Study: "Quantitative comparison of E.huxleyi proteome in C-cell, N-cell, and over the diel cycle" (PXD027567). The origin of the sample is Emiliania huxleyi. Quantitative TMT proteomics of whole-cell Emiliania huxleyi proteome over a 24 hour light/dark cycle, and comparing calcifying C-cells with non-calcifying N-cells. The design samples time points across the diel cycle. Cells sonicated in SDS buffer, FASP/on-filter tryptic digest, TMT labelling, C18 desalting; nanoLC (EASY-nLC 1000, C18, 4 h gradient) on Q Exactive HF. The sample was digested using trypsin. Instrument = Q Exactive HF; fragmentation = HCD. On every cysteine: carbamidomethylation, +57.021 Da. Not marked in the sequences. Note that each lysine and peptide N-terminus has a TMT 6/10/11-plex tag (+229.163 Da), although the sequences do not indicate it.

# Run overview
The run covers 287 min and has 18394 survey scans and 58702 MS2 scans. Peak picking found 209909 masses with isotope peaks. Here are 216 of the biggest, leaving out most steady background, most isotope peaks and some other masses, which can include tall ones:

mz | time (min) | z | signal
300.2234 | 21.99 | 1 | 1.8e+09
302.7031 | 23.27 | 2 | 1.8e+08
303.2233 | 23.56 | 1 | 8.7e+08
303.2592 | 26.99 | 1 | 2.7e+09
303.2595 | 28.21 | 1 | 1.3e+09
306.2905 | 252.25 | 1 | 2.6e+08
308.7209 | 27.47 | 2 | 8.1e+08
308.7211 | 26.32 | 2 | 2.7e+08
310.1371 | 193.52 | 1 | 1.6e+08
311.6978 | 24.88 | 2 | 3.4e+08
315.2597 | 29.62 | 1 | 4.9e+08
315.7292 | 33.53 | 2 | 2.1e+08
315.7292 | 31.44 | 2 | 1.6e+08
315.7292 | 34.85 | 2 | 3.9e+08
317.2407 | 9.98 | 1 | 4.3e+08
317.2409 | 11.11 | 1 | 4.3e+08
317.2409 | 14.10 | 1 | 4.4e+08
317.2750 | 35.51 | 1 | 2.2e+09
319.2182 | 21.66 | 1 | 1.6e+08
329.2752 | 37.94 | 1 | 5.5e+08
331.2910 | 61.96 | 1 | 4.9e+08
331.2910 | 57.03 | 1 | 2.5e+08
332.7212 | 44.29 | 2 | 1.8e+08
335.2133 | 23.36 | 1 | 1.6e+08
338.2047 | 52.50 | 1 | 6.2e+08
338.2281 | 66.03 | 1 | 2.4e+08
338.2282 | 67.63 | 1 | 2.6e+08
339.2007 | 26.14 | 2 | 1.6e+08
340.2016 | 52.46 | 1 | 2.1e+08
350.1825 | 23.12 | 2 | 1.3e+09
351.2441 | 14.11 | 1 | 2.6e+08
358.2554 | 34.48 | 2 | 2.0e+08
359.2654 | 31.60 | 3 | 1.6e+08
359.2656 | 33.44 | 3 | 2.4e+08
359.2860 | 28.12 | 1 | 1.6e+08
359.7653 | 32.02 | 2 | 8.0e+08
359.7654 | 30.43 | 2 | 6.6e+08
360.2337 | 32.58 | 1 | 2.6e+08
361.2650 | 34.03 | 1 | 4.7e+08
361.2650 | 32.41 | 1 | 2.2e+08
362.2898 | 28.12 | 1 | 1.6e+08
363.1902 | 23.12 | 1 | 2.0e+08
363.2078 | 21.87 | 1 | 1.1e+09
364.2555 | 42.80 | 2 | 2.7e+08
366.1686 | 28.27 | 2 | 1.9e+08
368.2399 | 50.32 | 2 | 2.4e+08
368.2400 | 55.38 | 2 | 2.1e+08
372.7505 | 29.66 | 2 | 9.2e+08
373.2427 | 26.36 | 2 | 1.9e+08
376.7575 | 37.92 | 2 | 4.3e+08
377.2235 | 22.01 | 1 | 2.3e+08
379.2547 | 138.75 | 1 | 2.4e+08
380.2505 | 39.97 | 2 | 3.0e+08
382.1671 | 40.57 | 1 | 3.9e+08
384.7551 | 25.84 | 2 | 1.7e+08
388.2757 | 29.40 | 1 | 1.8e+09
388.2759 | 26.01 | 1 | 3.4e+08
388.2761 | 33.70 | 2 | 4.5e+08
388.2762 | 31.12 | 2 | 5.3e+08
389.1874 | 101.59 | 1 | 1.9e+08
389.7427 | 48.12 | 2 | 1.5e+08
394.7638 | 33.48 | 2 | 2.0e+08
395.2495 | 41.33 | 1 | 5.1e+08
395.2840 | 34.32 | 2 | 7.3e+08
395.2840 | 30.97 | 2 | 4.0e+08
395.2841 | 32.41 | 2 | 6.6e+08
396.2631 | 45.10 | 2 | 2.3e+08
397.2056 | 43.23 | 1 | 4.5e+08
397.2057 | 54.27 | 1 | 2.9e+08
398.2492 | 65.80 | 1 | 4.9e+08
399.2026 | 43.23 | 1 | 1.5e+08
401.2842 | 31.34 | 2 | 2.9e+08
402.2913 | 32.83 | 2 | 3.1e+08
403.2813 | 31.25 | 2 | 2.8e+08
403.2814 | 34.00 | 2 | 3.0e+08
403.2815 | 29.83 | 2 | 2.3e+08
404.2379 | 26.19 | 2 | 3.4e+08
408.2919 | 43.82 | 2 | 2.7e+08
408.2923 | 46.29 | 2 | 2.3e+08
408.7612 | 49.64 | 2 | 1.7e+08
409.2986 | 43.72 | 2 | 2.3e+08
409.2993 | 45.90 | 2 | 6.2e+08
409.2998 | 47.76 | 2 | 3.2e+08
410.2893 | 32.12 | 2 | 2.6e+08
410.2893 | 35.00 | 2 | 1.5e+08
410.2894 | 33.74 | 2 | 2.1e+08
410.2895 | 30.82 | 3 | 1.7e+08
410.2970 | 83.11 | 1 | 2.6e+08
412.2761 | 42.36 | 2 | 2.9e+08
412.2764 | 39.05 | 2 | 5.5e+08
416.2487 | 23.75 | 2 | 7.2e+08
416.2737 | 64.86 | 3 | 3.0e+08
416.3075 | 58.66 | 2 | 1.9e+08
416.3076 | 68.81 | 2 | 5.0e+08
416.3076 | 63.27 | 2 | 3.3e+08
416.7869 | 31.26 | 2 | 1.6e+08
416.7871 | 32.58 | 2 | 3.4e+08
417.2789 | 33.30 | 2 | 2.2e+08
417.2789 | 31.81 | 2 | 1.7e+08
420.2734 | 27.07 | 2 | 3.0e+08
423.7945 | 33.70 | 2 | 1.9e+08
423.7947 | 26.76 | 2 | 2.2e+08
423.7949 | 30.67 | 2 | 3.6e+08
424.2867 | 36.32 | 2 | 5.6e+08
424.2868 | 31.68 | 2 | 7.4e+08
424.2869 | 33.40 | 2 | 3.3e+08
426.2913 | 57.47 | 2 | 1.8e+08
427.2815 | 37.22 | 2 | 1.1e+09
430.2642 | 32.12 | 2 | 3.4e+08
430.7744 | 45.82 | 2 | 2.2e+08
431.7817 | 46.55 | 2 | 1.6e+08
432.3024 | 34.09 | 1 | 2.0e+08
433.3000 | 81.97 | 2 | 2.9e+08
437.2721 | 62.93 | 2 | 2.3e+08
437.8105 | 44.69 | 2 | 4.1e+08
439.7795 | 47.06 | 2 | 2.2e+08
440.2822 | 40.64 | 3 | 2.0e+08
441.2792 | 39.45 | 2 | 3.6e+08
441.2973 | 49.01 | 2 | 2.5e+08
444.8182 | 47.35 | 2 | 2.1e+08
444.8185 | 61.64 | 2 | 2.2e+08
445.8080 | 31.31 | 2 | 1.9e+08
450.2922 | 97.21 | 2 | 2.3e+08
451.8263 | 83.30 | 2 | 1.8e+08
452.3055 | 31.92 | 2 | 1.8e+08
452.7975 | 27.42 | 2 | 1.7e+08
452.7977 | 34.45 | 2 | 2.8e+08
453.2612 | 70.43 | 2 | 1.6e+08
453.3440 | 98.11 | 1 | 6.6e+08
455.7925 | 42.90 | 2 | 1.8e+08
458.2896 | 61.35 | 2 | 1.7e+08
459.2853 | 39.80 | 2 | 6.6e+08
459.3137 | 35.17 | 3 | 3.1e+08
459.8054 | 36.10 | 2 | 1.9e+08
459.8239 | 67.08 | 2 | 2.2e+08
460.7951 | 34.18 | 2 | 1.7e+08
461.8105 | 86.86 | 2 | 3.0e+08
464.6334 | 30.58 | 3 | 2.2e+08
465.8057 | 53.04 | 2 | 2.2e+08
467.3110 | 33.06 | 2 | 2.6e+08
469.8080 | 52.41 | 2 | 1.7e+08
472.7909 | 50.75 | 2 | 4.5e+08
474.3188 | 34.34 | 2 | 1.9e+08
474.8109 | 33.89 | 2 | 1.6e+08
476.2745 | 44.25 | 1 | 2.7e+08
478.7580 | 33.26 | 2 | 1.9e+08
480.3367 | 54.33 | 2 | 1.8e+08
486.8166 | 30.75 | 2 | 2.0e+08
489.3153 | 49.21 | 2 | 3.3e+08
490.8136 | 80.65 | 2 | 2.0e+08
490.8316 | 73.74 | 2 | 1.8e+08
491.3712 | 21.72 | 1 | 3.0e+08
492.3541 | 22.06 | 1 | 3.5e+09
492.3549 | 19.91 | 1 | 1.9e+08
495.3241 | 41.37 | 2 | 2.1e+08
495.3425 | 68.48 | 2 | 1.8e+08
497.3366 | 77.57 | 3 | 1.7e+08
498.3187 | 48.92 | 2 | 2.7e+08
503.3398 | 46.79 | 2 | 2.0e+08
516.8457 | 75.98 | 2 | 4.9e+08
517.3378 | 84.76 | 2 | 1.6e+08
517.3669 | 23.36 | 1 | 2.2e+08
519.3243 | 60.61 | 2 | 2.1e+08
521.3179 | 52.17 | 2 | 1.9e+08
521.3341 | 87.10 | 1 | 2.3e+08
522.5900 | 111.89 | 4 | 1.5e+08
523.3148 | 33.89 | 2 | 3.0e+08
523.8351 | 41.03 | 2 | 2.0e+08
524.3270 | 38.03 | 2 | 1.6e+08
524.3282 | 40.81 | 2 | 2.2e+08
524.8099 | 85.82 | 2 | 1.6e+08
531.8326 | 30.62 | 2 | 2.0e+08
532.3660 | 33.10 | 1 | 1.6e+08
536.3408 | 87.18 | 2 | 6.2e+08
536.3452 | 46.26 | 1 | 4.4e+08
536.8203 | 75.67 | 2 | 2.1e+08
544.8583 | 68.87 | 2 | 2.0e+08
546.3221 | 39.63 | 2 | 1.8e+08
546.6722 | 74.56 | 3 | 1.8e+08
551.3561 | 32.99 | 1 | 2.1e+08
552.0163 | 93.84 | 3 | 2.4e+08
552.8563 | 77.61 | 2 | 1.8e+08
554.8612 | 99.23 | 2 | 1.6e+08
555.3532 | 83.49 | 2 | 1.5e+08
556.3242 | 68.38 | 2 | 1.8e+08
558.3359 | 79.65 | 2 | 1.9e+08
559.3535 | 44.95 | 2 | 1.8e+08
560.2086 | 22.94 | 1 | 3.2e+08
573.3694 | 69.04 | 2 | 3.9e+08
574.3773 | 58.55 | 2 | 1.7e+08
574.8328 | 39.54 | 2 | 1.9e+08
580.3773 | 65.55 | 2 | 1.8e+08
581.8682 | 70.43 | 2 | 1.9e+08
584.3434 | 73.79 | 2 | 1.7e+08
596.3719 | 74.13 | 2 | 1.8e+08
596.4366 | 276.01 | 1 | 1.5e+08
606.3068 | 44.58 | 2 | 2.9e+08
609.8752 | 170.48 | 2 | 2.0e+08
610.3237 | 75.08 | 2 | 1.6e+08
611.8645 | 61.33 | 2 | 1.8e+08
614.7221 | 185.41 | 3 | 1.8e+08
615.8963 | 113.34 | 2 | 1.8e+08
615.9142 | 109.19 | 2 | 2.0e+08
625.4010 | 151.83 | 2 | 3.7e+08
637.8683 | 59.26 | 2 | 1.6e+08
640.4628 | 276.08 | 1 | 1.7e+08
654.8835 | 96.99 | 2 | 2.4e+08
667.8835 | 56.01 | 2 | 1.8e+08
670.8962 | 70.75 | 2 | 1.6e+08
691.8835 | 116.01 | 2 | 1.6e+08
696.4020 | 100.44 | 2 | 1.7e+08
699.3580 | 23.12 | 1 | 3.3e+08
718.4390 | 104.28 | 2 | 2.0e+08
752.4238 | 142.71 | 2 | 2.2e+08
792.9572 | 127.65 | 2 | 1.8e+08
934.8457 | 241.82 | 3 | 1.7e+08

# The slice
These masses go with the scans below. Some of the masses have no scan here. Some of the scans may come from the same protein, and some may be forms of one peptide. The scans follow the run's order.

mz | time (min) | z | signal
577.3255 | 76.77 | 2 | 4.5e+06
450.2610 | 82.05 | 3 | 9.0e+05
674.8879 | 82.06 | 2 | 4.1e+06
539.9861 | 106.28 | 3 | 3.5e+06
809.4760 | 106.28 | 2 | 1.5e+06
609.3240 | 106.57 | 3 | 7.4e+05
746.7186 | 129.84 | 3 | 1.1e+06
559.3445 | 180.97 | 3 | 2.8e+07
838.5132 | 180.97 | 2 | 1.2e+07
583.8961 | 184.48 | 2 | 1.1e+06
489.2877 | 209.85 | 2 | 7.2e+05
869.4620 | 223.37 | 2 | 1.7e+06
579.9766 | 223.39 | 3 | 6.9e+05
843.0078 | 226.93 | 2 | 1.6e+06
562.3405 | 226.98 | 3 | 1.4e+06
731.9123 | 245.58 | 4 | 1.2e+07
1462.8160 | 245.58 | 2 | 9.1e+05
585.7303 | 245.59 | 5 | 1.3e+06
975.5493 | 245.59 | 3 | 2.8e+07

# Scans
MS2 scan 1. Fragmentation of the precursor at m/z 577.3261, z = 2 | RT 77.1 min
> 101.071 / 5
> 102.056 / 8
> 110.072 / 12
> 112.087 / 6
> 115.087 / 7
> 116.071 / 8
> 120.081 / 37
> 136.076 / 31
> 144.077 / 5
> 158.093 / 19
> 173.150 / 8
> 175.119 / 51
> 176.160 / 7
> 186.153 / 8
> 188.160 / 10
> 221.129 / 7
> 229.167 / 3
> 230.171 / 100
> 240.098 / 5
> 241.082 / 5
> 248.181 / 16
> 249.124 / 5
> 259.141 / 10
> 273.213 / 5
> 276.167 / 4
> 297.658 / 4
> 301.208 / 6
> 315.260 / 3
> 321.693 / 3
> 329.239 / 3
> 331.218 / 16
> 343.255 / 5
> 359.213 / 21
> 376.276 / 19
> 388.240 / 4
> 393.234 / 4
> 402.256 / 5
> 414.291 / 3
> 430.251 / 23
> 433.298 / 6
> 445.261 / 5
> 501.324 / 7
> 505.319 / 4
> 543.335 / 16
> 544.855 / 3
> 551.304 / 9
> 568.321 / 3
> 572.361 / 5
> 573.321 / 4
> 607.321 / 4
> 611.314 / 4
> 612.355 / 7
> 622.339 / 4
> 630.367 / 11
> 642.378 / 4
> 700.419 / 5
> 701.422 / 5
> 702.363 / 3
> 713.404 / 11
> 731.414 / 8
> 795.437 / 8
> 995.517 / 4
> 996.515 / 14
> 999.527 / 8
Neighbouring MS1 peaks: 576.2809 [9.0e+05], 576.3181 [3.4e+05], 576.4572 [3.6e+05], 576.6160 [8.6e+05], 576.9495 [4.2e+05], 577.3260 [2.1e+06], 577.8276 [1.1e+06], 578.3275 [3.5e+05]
Interpreted peaks: 175.12 = y1 +R, 276.17 = y2 +T, 611.31 = y5 +STF, 795.44 = y7 +AL, 359.21 = b1 +E, 430.25 = b2 +A, 543.34 = b3 +L, 630.37 = b4 +S, 731.41 = b5 +T, 158.09 = y1-NH3, 259.14 = y2-NH3, 612.36 = b4-H2O, 713.40 = b5-H2O, 331.22 = a1, 402.26 = a2, 568.32 = precursor-H2O^2+, 102.06 = Imm-E, 112.09 = Imm-R-NH3, 120.08 = Imm-F, 230.17 = whole tag
Call: EALSTFTR - secure
Source protein: Uncharacterized protein (EMIHUDRAFT_432610, R1E1B6)

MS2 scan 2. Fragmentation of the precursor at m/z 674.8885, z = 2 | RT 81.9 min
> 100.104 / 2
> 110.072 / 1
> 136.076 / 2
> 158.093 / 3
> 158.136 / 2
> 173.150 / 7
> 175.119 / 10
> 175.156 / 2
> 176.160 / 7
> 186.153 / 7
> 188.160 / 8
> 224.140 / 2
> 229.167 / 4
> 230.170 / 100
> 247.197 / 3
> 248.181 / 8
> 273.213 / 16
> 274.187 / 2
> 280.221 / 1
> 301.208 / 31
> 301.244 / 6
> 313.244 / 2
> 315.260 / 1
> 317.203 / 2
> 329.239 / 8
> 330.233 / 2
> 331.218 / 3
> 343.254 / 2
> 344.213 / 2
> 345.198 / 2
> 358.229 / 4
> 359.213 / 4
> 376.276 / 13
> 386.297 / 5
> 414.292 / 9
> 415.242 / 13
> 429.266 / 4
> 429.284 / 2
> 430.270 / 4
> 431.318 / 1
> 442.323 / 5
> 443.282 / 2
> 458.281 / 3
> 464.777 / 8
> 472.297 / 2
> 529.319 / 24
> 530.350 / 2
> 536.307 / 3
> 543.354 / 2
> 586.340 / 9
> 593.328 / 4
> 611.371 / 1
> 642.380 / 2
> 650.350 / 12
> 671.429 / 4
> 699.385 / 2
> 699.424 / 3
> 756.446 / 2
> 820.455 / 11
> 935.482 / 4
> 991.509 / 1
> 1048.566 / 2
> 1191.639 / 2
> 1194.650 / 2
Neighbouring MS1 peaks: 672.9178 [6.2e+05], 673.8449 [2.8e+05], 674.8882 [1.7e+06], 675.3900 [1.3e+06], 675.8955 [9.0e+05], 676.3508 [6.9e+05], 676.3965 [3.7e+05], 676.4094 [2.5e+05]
Interpreted peaks: 376.28 = y1 +K, 536.31 = y2 +C, 593.33 = y3 +G, 650.35 = y4 +G, 820.46 = y6 +GI, 935.48 = y7 +D, 1048.57 = y8 +I, 301.21 = b1 +A, 414.29 = b2 +I, 529.32 = b3 +D, 586.34 = b4 +G, 699.42 = b5 +I, 756.45 = b6 +G, 273.21 = a1, 386.30 = a2, 671.43 = a5, 230.17 = whole tag
Call: AIDGIGGCK - secure
Source protein: Uncharacterized protein (EMIHUDRAFT_432610, R1E1B6)

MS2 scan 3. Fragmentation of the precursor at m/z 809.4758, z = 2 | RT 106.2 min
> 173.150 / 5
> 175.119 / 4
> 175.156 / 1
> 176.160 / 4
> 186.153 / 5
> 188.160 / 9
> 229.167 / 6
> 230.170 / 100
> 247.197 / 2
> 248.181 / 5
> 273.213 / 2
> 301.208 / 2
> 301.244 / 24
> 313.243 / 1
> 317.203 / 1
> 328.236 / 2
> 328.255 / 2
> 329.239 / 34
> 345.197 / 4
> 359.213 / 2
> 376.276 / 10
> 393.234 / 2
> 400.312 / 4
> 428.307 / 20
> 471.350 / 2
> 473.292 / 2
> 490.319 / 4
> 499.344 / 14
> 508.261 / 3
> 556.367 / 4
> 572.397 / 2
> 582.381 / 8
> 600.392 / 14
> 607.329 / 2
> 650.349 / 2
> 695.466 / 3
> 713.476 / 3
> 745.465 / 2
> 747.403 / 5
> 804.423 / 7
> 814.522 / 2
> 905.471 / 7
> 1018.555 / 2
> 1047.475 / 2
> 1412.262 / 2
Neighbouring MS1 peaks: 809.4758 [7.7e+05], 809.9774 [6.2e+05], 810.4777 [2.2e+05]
Interpreted peaks: 376.28 = y1 +K, 490.32 = y2 +N, 650.35 = y3 +C, 747.40 = y4 +P, 804.42 = y5 +G, 905.47 = y6 +T, 1018.56 = y7 +I, 329.24 = b1 +V, 428.31 = b2 +V, 499.34 = b3 +A, 600.39 = b4 +T, 713.48 = b5 +I, 814.52 = b6 +T, 473.29 = y2-NH3, 582.38 = b4-H2O, 695.47 = b5-H2O, 301.24 = a1, 400.31 = a2, 471.35 = a3, 572.40 = a4, 230.17 = whole tag
Call: VVATITGPCNK - secure
Source protein: Uncharacterized protein (EMIHUDRAFT_432610, R1E1B6)

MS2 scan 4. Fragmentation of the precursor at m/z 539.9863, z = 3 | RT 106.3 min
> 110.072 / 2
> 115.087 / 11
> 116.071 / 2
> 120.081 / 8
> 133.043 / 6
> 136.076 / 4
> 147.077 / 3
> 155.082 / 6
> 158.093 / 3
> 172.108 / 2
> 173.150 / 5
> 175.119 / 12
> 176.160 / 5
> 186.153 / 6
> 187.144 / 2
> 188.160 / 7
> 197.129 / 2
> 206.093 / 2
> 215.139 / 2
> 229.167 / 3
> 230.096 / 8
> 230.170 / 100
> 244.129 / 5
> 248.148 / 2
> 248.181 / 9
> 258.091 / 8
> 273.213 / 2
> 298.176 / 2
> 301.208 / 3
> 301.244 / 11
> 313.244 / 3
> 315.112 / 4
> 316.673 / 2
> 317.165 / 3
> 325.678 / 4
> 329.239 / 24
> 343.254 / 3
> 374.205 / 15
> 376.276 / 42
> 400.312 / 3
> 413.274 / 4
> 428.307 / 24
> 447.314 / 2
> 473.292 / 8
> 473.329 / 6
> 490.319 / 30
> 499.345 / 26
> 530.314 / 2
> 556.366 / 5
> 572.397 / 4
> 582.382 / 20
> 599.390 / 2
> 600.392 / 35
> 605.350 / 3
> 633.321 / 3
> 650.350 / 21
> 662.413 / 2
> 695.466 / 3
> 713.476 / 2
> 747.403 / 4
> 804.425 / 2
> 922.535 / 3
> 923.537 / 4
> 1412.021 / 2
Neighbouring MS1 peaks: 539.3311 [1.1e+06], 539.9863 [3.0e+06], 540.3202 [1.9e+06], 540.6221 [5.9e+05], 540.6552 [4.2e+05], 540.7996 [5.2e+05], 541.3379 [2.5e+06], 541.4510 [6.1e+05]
The same neutral mass as scan 3, at another charge and at about the same time. Shared peaks include scan 3's b3, b4, b5, y1, y2, y3, y4 and y5.
Interpreted peaks: 376.28 = y1 +K, 490.32 = y2 +N, 650.35 = y3 +C, 325.68 = y3^2+, 747.40 = y4 +P, 374.21 = y4^2+, 804.43 = y5 +G, 329.24 = b1 +V, 428.31 = b2 +V, 499.35 = b3 +A, 600.39 = b4 +T, 713.48 = b5 +I, 473.29 = y2-NH3, 633.32 = y3-NH3, 317.17 = y3-NH3^2+, 582.38 = b4-H2O, 695.47 = b5-H2O, 301.24 = a1, 400.31 = a2, 572.40 = a4, 155.08 = int. GP, 187.14 = int. TI-CO, 197.13 = int. TI-H2O, 215.14 = int. TI, 230.10 = int. PC-CO, 258.09 = int. PC, 315.11 = int. GPC, 133.04 = Imm-C(cam), 230.17 = whole tag
Call: VVATITGPCNK - secure
Source protein: Uncharacterized protein (EMIHUDRAFT_432610, R1E1B6)

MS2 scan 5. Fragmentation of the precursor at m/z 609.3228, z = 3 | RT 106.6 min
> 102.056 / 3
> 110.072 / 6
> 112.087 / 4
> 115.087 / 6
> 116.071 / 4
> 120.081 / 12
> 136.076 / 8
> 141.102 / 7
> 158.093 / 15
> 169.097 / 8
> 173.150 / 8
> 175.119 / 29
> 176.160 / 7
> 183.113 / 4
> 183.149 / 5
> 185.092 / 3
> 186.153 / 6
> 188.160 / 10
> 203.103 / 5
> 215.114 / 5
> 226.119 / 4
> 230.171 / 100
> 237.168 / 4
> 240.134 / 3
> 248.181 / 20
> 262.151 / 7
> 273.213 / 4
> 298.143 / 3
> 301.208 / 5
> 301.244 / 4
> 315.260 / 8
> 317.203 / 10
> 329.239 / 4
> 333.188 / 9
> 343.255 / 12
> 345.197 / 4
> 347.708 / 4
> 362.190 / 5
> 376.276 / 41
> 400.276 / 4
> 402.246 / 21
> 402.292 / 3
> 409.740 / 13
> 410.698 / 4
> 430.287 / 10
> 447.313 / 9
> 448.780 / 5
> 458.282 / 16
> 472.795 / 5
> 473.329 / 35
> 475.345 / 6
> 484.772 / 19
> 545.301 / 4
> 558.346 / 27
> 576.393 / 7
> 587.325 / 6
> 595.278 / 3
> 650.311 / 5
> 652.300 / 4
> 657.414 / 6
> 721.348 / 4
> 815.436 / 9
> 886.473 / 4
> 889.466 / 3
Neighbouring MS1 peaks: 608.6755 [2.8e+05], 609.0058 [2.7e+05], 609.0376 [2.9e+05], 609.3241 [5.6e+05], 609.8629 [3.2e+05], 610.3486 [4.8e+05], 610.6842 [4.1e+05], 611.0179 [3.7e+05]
Interpreted peaks: 175.12 = y1 +R, 262.15 = y2 +S, 333.19 = y3 +A, 650.31 = y6 +TTD, 721.35 = y7 +A, 317.20 = b1 +S, 430.29 = b2 +L, 558.35 = b3 +Q, 657.41 = b4 +V, 158.09 = y1-NH3, 402.29 = a2, 112.09 = Imm-R-NH3, 230.17 = whole tag
Call: SLQVSTM[Oxidation]LATTDASR - probable
Source protein: Uncharacterized protein (EMIHUDRAFT_432610, R1E1B6)

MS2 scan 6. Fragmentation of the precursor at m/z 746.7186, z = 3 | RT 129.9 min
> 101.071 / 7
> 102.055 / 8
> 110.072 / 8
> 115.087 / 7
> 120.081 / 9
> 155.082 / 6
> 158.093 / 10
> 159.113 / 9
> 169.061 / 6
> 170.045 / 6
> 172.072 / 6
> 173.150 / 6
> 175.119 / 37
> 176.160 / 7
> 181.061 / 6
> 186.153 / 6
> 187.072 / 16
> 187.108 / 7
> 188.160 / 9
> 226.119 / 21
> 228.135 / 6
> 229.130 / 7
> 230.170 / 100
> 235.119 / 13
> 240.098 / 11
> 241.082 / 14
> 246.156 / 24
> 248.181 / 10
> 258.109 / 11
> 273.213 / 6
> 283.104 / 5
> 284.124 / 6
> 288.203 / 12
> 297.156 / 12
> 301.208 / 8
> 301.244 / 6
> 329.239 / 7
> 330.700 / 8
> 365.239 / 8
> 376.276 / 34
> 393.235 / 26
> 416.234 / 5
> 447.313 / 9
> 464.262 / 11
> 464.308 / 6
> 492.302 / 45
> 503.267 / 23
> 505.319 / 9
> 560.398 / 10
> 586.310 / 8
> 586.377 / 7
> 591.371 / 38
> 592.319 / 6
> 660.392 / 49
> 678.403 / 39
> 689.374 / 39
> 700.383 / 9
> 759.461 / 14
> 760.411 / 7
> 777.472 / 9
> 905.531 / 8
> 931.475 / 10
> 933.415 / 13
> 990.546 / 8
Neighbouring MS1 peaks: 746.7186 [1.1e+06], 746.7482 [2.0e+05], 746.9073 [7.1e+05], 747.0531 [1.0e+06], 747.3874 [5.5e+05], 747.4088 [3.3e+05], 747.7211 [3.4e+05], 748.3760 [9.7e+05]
Interpreted peaks: 175.12 = y1 +R, 246.16 = y2 +A, 464.26 = y4 +AF, 592.32 = y5 +Q, 689.37 = y6 +P, 760.41 = y7 +A, 931.48 = y9 +GN, 393.24 = b1 +Y, 492.30 = b2 +V, 591.37 = b3 +V, 678.40 = b4 +S, 777.47 = b5 +V, 905.53 = b6 +Q, 158.09 = y1-NH3, 229.13 = y2-NH3, 660.39 = b4-H2O, 759.46 = b5-H2O, 365.24 = a1, 464.31 = a2, 159.11 = int. VS-CO, 169.06 = int. GE-H2O, 172.07 = int. GN, 187.07 = int. GE, 187.11 = int. VS, 226.12 = int. PQ, 228.14 = int. VQ, 240.10 = int. QE-H2O, 258.11 = int. QE, 297.16 = int. APQ, 101.07 = Imm-Q, 102.06 = Imm-E, 120.08 = Imm-F, 230.17 = whole tag
Call: YVVSVQESGEGNAPQAFAR - secure
Source protein: Uncharacterized protein (EMIHUDRAFT_432610, R1E1B6)

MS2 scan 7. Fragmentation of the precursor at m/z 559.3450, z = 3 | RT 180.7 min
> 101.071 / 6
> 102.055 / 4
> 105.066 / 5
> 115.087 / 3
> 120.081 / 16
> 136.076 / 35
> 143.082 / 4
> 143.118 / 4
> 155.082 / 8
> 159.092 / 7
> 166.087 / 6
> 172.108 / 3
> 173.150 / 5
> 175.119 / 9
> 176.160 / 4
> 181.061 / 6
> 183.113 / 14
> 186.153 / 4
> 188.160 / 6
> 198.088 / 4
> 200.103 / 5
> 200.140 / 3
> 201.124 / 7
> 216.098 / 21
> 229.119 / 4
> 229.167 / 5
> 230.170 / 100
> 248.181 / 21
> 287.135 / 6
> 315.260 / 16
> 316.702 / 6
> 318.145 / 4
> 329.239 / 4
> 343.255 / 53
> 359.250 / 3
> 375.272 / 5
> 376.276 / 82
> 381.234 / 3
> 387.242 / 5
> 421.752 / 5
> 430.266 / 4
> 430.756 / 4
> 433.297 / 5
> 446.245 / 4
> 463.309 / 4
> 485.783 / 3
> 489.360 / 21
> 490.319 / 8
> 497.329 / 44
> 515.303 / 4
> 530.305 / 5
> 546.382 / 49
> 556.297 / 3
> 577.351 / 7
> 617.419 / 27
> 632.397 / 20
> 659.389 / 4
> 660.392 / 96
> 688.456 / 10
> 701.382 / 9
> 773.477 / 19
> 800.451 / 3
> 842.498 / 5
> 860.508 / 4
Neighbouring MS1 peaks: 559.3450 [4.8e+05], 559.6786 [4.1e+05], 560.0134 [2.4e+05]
Interpreted peaks: 376.28 = y1 +K, 489.36 = y2 +L, 546.38 = y3 +G, 617.42 = y4 +A, 688.46 = y5 +A, 343.26 = b1 +L, 497.33 = b3 +PG, 660.39 = b4 +Y, 773.48 = b5 +L, 860.51 = b6 +S, 359.25 = y1-NH3, 842.50 = b6-H2O, 315.26 = a1, 632.40 = a4, 115.09 = int. AA-CO, 143.08 = int. AA, 155.08 = int. PG, 172.11 = int. QA-CO, 183.11 = int. LS-H2O, 198.09 = int. SQ-H2O, 200.10 = int. QA, 201.12 = int. LS, 216.10 = int. SQ, 287.14 = int. SQA, 318.15 = int. PGY, 101.07 = Imm-Q, 136.08 = Imm-Y, 230.17 = whole tag
Call: LPGYLSQAAGLK - secure
Source protein: Light harvesting protein (EMIHUDRAFT_420185, R1D627)

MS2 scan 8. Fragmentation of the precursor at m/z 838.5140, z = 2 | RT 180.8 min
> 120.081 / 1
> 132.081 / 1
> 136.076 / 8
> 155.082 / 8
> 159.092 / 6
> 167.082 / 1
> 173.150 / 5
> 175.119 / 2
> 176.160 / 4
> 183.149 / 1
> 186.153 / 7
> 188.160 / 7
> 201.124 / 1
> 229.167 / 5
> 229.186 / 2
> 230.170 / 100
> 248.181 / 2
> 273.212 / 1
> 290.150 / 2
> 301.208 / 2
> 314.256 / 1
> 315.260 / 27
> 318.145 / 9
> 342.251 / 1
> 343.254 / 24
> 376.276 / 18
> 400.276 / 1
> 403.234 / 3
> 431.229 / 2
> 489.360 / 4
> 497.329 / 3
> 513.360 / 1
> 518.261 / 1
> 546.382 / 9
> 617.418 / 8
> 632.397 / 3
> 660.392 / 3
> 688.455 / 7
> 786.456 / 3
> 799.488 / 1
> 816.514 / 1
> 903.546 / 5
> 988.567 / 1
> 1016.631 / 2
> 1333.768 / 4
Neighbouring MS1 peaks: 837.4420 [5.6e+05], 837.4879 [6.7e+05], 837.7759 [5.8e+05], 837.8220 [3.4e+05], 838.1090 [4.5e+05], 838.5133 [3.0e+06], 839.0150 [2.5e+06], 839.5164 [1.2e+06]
The same neutral mass as scan 7, in a different charge state and at about the same time. Recurring here: that scan's b1, b3, b4, y1, y2, y3, y4 and y5.
Interpreted peaks: 376.28 = y1 +K, 489.36 = y2 +L, 546.38 = y3 +G, 617.42 = y4 +A, 688.46 = y5 +A, 816.51 = y6 +Q, 903.55 = y7 +S, 1016.63 = y8 +L, 1333.77 = y11 +PGY, 343.25 = b1 +L, 497.33 = b3 +PG, 660.39 = b4 +Y, 988.57 = b7 +LSQ, 799.49 = y6-NH3, 315.26 = a1, 632.40 = a4, 155.08 = int. PG, 201.12 = int. LS, 318.15 = int. PGY, 431.23 = int. PGYL, 518.26 = int. PGYLS, 136.08 = Imm-Y, 230.17 = whole tag
Call: LPGYLSQAAGLK - secure
Source protein: Light harvesting protein (EMIHUDRAFT_420185, R1D627)

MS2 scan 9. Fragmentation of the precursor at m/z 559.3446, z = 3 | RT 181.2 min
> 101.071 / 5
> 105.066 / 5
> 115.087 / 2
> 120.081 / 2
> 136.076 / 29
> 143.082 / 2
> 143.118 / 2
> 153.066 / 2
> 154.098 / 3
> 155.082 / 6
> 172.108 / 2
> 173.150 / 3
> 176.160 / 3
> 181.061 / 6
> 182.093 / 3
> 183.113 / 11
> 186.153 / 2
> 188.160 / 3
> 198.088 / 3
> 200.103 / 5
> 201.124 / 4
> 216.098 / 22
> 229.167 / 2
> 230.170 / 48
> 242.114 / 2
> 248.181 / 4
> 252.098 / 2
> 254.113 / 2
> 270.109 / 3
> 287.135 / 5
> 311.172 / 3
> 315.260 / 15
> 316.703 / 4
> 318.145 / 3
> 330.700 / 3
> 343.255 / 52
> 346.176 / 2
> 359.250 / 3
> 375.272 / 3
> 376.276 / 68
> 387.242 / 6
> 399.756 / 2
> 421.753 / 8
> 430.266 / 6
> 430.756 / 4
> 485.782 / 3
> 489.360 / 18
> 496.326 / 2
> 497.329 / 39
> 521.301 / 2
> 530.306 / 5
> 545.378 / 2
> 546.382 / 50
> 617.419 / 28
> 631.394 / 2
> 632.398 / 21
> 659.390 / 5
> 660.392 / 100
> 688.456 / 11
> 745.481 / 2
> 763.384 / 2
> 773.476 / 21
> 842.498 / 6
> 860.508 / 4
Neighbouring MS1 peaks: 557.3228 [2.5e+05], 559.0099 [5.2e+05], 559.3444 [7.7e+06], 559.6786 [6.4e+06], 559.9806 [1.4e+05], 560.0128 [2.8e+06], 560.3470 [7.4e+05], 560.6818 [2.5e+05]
The same precursor as scan 7. Recurring here: that scan's b4, b5, b6, y1, y2, y3, y4 and y5.
Interpreted peaks: 376.28 = y1 +K, 489.36 = y2 +L, 546.38 = y3 +G, 617.42 = y4 +A, 688.46 = y5 +A, 343.26 = b1 +L, 497.33 = b3 +PG, 660.39 = b4 +Y, 773.48 = b5 +L, 860.51 = b6 +S, 359.25 = y1-NH3, 842.50 = b6-H2O, 315.26 = a1, 632.40 = a4, 745.48 = a5, 115.09 = int. AA-CO, 143.08 = int. AA, 155.08 = int. PG, 172.11 = int. QA-CO, 183.11 = int. LS-H2O, 198.09 = int. SQ-H2O, 200.10 = int. QA, 201.12 = int. LS, 216.10 = int. SQ, 287.14 = int. SQA, 318.15 = int. PGY, 101.07 = Imm-Q, 136.08 = Imm-Y, 230.17 = whole tag
Call: LPGYLSQAAGLK - secure
Source protein: Light harvesting protein (EMIHUDRAFT_420185, R1D627)

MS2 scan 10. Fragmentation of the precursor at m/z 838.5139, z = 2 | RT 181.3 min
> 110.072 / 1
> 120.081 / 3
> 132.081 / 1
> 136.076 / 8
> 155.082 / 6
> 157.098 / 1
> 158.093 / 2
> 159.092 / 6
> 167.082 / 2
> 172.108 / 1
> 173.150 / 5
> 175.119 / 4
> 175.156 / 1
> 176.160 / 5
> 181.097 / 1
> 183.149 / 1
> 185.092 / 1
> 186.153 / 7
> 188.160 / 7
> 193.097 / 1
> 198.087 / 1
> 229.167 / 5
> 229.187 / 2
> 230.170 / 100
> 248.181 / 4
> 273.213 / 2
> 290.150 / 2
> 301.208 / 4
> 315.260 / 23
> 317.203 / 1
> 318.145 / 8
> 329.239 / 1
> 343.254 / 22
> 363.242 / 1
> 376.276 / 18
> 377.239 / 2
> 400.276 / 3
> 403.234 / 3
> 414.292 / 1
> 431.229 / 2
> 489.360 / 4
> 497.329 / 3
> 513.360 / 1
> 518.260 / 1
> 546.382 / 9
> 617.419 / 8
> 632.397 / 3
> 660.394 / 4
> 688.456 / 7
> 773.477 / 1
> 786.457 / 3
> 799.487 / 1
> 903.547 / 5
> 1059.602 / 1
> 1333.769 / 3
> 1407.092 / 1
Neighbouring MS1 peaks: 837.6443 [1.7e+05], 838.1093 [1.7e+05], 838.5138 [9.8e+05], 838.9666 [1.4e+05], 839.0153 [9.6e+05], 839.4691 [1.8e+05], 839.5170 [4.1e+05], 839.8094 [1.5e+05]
The same neutral mass as scan 7, in a different charge state. Recurring here: that scan's b3, b4, b5, y1, y2, y3, y4 and y5.
Interpreted peaks: 376.28 = y1 +K, 489.36 = y2 +L, 546.38 = y3 +G, 617.42 = y4 +A, 688.46 = y5 +A, 903.55 = y7 +SQ, 1333.77 = y11, 343.25 = b1 +L, 497.33 = b3 +PG, 660.39 = b4 +Y, 773.48 = b5 +L, 1059.60 = b8 +SQA, 799.49 = y6-NH3, 315.26 = a1, 632.40 = a4, 318.15 = int. PGY, 431.23 = int. PGYL, 518.26 = int. PGYLS, 136.08 = Imm-Y, 230.17 = whole tag
Call: LPGYLSQAAGLK - secure
Source protein: Light harvesting protein (EMIHUDRAFT_420185, R1D627)

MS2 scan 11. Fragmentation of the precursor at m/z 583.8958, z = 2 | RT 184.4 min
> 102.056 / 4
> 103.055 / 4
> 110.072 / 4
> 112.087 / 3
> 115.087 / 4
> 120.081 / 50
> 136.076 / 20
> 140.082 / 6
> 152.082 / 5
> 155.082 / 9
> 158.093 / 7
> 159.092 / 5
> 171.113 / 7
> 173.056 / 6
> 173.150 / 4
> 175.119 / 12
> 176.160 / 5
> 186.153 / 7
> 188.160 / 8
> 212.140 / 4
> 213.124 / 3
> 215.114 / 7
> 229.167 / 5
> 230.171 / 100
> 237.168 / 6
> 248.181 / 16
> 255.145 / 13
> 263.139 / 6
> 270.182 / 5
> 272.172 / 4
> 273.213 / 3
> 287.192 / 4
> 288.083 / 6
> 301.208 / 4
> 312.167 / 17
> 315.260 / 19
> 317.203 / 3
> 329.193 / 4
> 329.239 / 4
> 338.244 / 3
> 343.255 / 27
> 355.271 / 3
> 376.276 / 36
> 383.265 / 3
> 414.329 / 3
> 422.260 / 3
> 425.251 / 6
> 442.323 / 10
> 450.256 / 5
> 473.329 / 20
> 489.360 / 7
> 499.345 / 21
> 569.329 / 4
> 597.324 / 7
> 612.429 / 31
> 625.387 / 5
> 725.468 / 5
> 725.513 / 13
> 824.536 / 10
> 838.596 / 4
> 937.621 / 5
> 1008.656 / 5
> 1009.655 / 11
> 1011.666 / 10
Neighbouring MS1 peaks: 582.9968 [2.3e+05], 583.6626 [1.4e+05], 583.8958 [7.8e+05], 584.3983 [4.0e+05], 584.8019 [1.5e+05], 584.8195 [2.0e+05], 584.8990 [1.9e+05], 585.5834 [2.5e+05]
Interpreted peaks: 175.12 = y1 +R, 272.17 = y2 +P, 329.19 = y3 +G, 725.47 = y7, 824.54 = y8 +V, 343.26 = b1 +L, 442.32 = b2 +V, 499.35 = b3 +G, 612.43 = b4 +L, 725.51 = b5 +I, 838.60 = b6 +I, 158.09 = y1-NH3, 255.15 = y2-NH3, 312.17 = y3-NH3, 425.25 = y4-NH3, 315.26 = a1, 414.33 = a2, 270.18 = int. VGL, 383.27 = int. VGLI, 112.09 = Imm-R-NH3, 230.17 = whole tag
Call: LVGLIIGPR - secure
Source protein: Branchpoint-bridging protein (EMIHUDRAFT_67636, R1E4Y4)

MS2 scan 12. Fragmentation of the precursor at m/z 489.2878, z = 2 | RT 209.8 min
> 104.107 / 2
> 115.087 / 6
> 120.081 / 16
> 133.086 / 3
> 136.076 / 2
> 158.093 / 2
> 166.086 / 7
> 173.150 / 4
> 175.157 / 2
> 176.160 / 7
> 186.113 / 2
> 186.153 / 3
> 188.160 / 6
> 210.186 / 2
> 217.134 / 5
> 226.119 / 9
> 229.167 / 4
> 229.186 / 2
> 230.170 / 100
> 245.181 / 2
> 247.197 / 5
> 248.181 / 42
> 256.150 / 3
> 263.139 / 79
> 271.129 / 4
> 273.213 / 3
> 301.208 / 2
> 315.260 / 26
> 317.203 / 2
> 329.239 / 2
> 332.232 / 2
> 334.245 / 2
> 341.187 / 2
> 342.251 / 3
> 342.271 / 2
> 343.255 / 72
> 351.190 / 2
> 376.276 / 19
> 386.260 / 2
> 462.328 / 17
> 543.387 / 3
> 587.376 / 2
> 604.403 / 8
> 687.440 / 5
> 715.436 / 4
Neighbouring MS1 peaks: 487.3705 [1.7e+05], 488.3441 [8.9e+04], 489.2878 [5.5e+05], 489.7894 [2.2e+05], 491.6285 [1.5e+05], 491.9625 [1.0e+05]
Interpreted peaks: none made
Call: no reliable match

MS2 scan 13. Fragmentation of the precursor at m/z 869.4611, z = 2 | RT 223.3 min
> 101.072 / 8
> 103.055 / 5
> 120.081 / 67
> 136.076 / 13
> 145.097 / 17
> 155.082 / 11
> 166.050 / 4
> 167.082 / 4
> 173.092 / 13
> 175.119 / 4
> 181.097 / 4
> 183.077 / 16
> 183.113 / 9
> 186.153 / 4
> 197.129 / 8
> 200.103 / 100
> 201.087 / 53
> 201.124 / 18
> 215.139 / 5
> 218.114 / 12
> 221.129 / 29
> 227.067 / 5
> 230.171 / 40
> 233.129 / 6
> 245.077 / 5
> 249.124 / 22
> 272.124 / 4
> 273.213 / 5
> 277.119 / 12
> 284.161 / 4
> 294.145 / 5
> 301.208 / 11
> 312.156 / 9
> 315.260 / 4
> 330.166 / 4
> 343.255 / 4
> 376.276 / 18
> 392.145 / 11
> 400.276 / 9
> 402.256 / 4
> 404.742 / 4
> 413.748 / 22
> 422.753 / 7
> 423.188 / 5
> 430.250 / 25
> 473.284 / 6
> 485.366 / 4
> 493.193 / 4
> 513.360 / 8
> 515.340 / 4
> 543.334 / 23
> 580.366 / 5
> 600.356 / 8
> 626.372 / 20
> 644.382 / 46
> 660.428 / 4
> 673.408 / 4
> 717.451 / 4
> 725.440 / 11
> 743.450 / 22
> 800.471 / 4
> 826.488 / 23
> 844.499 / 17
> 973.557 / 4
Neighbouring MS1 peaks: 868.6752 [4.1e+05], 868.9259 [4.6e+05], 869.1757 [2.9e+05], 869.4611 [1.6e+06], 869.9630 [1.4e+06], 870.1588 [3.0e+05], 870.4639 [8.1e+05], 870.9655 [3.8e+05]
Interpreted peaks: 218.11 = y2 +QA, 301.21 = b1 +A, 430.25 = b2 +E, 543.33 = b3 +L, 644.38 = b4 +T, 743.45 = b5 +V, 844.50 = b6 +T, 200.10 = y2-H2O, 201.09 = y2-NH3, 272.12 = y3-NH3, 626.37 = b4-H2O, 725.44 = b5-H2O, 826.49 = b6-H2O, 973.56 = b7-H2O, 273.21 = a1, 402.26 = a2, 515.34 = a3, 145.10 = int. TA-CO, 155.08 = int. TA-H2O, 173.09 = int. TA, 183.11 = int. TV-H2O, 197.13 = int. LT-H2O, 201.12 = int. TV, 215.14 = int. LT, 221.13 = int. TF-CO, 227.07 = int. ED-H2O, 245.08 = int. ED, 249.12 = int. TF, 277.12 = int. FE, 312.16 = int. DLT-H2O, 330.17 = int. DLT, 392.15 = int. FED, 493.19 = int. TFED, 101.07 = Imm-Q, 120.08 = Imm-F, 230.17 = whole tag
Call: AELTVTFEDLTAQA - secure
Source protein: Uncharacterized protein (EMIHUDRAFT_432610, R1E1B6)

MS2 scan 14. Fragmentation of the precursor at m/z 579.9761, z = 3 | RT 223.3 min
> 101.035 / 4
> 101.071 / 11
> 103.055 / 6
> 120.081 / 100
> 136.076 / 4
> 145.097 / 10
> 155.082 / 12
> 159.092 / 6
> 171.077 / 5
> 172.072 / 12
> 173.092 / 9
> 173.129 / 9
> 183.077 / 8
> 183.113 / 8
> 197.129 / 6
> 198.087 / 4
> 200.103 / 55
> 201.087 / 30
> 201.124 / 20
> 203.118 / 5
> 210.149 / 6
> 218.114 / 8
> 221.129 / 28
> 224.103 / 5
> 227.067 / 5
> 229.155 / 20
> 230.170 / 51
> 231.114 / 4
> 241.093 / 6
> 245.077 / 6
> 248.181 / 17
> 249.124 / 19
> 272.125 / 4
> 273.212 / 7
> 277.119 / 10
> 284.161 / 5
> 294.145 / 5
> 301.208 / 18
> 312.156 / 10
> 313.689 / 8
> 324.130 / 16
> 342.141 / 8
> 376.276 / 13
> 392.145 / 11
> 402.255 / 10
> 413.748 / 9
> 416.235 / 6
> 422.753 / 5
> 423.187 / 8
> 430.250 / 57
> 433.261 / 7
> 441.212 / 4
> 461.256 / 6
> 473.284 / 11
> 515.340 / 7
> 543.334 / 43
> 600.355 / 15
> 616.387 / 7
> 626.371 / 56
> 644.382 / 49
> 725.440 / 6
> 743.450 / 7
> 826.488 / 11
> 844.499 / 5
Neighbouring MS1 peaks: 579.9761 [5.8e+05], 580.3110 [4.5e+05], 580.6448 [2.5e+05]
The same neutral mass as scan 13, in a different charge state and at about the same time. Recurring here: scan 13's b1, b2, b3, b4, b5, b6 and y2.
Interpreted peaks: 218.11 = y2 +QA, 301.21 = b1 +A, 430.25 = b2 +E, 543.33 = b3 +L, 644.38 = b4 +T, 743.45 = b5 +V, 844.50 = b6 +T, 200.10 = y2-H2O, 201.09 = y2-NH3, 272.13 = y3-NH3, 626.37 = b4-H2O, 725.44 = b5-H2O, 826.49 = b6-H2O, 273.21 = a1, 402.26 = a2, 515.34 = a3, 616.39 = a4, 145.10 = int. TA-CO, 155.08 = int. TA-H2O, 173.09 = int. TA, 173.13 = int. TV-CO, 183.11 = int. TV-H2O, 201.12 = int. TV, 221.13 = int. TF-CO, 227.07 = int. ED-H2O, 231.11 = int. TF-H2O, 245.08 = int. ED, 249.12 = int. TF, 277.12 = int. FE, 392.15 = int. FED, 101.07 = Imm-Q, 120.08 = Imm-F, 230.17 = whole tag
Call: AELTVTFEDLTAQA - secure
Source protein: Uncharacterized protein (EMIHUDRAFT_432610, R1E1B6)

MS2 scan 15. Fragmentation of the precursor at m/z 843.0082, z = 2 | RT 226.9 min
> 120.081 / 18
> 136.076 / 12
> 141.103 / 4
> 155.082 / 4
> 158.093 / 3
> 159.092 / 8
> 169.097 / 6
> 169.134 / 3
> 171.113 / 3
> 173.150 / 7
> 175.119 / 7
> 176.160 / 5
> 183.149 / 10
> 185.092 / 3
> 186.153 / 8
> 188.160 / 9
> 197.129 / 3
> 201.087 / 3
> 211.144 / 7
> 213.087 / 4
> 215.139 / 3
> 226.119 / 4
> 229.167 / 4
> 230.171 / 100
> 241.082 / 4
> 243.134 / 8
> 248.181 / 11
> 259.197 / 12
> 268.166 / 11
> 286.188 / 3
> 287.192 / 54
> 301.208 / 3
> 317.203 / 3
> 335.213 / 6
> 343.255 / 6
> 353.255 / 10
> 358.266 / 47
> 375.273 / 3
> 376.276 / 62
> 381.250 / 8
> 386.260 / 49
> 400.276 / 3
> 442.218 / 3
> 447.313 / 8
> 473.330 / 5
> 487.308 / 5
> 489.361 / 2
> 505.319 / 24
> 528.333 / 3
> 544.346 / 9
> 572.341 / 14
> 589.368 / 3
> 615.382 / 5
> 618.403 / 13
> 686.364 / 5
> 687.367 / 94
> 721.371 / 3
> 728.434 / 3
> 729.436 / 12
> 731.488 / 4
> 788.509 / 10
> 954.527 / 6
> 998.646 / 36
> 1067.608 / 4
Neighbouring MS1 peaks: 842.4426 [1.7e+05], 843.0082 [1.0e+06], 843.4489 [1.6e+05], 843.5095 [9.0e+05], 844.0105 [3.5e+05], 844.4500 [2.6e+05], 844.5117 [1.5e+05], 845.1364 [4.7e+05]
Interpreted peaks: 376.28 = y1 +K, 505.32 = y2 +E, 618.40 = y3 +I, 731.49 = y4 +L, 788.51 = y5 +G, 998.65 = y7 +PL, 287.19 = b1 +G, 386.26 = b2 +V, 572.34 = b3 +W, 687.37 = b4 +D, 954.53 = b7 +PLG, 1067.61 = b8 +L, 487.31 = y2-H2O, 259.20 = a1, 358.27 = a2, 544.35 = a3, 171.11 = int. LG, 183.15 = int. PL-CO, 185.09 = int. DP-CO, 211.14 = int. PL, 213.09 = int. DP, 215.14 = int. IE-CO, 243.13 = int. IE, 268.17 = int. PLG, 381.25 = int. PLGL, 159.09 = Imm-W, 230.17 = whole tag
Call: GVWDPLGLIEK - secure
Source protein: Light harvesting protein (EMIHUDRAFT_420185, R1D627)

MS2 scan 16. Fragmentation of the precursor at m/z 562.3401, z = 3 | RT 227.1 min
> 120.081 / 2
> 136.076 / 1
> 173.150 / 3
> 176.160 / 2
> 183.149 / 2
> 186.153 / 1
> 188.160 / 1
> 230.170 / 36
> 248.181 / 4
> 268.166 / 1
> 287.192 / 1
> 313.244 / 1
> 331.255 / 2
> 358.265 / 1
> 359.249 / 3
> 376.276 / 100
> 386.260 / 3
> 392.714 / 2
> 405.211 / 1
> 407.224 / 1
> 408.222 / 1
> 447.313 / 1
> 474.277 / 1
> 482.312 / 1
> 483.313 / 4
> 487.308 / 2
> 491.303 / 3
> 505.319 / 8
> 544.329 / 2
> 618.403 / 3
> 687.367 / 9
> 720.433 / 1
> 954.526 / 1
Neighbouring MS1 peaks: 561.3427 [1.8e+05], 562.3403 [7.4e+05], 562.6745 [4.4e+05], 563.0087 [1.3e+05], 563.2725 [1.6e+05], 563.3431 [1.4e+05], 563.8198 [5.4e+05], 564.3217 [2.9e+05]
Same neutral mass as scan 15, in a different charge state and at about the same time. Recurring here: that scan's b1, b2, b4, b7, y1, y2 and y3.
Interpreted peaks: 376.28 = y1 +K, 505.32 = y2 +E, 618.40 = y3 +I, 287.19 = b1 +G, 386.26 = b2 +V, 687.37 = b4 +WD, 954.53 = b7 +PLG, 359.25 = y1-NH3, 487.31 = y2-H2O, 358.27 = a2, 268.17 = int. PLG, 230.17 = whole tag
Call: GVWDPLGLIEK - secure
Source protein: Light harvesting protein (EMIHUDRAFT_420185, R1D627)

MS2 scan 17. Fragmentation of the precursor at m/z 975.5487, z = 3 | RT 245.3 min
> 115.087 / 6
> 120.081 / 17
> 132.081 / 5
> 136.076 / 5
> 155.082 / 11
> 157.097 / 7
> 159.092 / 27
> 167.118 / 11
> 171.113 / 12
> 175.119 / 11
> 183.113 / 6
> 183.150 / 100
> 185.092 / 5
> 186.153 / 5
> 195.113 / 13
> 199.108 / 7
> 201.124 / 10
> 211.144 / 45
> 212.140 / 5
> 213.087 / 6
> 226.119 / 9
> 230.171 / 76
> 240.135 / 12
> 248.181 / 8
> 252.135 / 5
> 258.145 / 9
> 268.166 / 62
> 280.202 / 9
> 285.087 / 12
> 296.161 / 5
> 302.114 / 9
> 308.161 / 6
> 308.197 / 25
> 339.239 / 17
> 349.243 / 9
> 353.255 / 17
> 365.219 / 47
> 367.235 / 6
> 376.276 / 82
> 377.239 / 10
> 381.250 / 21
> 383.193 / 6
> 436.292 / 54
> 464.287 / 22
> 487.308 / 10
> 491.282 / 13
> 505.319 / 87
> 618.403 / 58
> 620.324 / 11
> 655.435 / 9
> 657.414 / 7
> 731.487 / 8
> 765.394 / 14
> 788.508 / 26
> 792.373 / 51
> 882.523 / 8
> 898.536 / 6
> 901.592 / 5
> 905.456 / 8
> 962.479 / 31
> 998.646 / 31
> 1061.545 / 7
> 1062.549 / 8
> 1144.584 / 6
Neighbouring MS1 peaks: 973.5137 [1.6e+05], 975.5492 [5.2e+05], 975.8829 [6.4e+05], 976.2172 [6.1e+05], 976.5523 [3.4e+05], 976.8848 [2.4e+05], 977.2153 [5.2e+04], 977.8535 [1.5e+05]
Compared with scan 15, this peptide measures about 1239.62 Da heavier. The peaks in common include that scan's y1, y2, y3, y4, y5 and y7.
Interpreted peaks: 376.28 = y1 +K, 505.32 = y2 +E, 618.40 = y3 +I, 731.49 = y4 +L, 788.51 = y5 +G, 901.59 = y6 +L, 998.65 = y7 +P, 377.24 = b1 +F, 491.28 = b2 +N, 620.32 = b3 +E, 792.37 = b5 +GD, 905.46 = b6 +I, 962.48 = b7 +G, 1061.55 = b8 +V, 487.31 = y2-H2O, 1144.58 = b9-H2O, 349.24 = a1, 240.14 = int. GVT-H2O, 258.15 = int. GVT, 268.17 = int. PLG, 296.16 = int. TPP, 308.20 = int. PPL, 365.22 = int. PPLG, 367.24 = int. PLGV, 381.25 = int. PLGL, 383.19 = int. DPLG, 464.29 = int. PPLGV, 120.08 = Imm-F, 159.09 = Imm-W, 230.17 = whole tag, 1062.55 = b8 13C
Call: FNEGDIGVTPPLGVWDPLGLIEK - secure
Source protein: Light harvesting protein (EMIHUDRAFT_420185, R1D627)

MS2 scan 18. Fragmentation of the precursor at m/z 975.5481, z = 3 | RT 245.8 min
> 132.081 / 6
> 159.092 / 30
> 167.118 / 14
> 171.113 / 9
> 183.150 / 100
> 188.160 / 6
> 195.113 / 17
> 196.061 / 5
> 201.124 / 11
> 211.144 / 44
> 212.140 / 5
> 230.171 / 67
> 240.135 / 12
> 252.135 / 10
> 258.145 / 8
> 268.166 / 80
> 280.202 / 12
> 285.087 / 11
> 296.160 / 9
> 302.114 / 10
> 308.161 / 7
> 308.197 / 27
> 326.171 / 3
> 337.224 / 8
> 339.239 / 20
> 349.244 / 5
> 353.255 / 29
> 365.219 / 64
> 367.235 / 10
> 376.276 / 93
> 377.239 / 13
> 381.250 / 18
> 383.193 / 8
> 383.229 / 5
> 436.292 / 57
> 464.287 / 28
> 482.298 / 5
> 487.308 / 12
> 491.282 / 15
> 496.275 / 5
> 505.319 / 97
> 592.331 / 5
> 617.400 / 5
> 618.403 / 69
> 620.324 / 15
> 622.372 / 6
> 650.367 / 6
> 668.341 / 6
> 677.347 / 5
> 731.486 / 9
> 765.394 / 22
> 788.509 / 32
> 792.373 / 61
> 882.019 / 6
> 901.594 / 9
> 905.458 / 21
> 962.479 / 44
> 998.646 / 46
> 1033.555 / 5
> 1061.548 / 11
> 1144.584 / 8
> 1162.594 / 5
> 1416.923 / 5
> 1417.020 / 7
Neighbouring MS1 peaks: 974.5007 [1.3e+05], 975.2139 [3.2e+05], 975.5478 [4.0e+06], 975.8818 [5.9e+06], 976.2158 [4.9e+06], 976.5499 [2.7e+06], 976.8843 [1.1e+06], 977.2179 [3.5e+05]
Same precursor as scan 17. Recurring here: scan 17's b8, y1, y2, y3, y4, y5, y6 and y7.
Interpreted peaks: 376.28 = y1 +K, 505.32 = y2 +E, 618.40 = y3 +I, 731.49 = y4 +L, 788.51 = y5 +G, 901.59 = y6 +L, 998.65 = y7 +P, 882.02 = y14^2+, 377.24 = b1 +F, 491.28 = b2 +N, 620.32 = b3 +E, 677.35 = b4 +G, 792.37 = b5 +D, 905.46 = b6 +I, 962.48 = b7 +G, 1061.55 = b8 +V, 1162.59 = b9 +T, 487.31 = y2-H2O, 1144.58 = b9-H2O, 349.24 = a1, 592.33 = a3, 1033.56 = a8, 167.12 = int. PP-CO, 171.11 = int. IG, 183.15 = int. PL-CO, 195.11 = int. PP, 201.12 = int. VT, 211.14 = int. PL, 240.14 = int. GVT-H2O, 258.15 = int. GVT, 268.17 = int. PLG, 296.16 = int. TPP, 302.11 = int. WD, 308.20 = int. PPL, 326.17 = int. DPL, 365.22 = int. PPLG, 367.24 = int. PLGV, 381.25 = int. PLGL, 383.19 = int. DPLG, 464.29 = int. PPLGV, 650.37 = int. PPLGVW, 668.34 = int. PLGVWD, 159.09 = Imm-W, 230.17 = whole tag
Call: FNEGDIGVTPPLGVWDPLGLIEK - secure
Source protein: Light harvesting protein (EMIHUDRAFT_420185, R1D627)

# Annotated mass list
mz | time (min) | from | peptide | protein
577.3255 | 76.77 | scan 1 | EALSTFTR | Uncharacterized protein (R1E1B6)
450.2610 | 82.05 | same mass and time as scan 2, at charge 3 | AIDGIGGCK | Uncharacterized protein (R1E1B6)
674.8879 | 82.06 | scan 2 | AIDGIGGCK | Uncharacterized protein (R1E1B6)
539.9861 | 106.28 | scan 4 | VVATITGPCNK | Uncharacterized protein (R1E1B6)
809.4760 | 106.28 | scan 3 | VVATITGPCNK | Uncharacterized protein (R1E1B6)
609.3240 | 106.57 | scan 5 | SLQVSTM[Oxidation]LATTDASR | Uncharacterized protein (R1E1B6)
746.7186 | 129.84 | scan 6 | YVVSVQESGEGNAPQAFAR | Uncharacterized protein (R1E1B6)
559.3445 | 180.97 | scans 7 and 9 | LPGYLSQAAGLK | Light harvesting protein (R1D627)
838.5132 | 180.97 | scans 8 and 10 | LPGYLSQAAGLK | Light harvesting protein (R1D627)
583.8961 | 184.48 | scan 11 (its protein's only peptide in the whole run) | LVGLIIGPR | Branchpoint-bridging protein (R1E4Y4) (rests on one peptide)
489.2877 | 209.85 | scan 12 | no label | -
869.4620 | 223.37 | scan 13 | AELTVTFEDLTAQA | Uncharacterized protein (R1E1B6)
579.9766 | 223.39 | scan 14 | AELTVTFEDLTAQA | Uncharacterized protein (R1E1B6)
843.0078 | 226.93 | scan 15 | GVWDPLGLIEK | Light harvesting protein (R1D627)
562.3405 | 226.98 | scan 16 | GVWDPLGLIEK | Light harvesting protein (R1D627)
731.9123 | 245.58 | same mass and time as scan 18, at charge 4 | FNEGDIGVTPPLGVWDPLGLIEK | Light harvesting protein (R1D627)
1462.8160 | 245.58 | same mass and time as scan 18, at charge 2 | FNEGDIGVTPPLGVWDPLGLIEK | Light harvesting protein (R1D627)
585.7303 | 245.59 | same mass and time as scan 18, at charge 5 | FNEGDIGVTPPLGVWDPLGLIEK | Light harvesting protein (R1D627)
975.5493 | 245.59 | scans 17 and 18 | FNEGDIGVTPPLGVWDPLGLIEK | Light harvesting protein (R1D627)

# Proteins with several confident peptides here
- Scans 1, 2, 3, 4, 5, 6, 13 and 14: 6 peptides of Uncharacterized protein (EMIHUDRAFT_432610, R1E1B6). These scans cover residues 23-50, 98-116, 225-239 and 292-305 of its 305 residues.
- Scans 7, 8, 9, 10, 15, 16, 17 and 18: 3 peptides of Light harvesting protein (EMIHUDRAFT_420185, R1D627). These scans cover residues 29-51 and 84-95 of its 150 residues.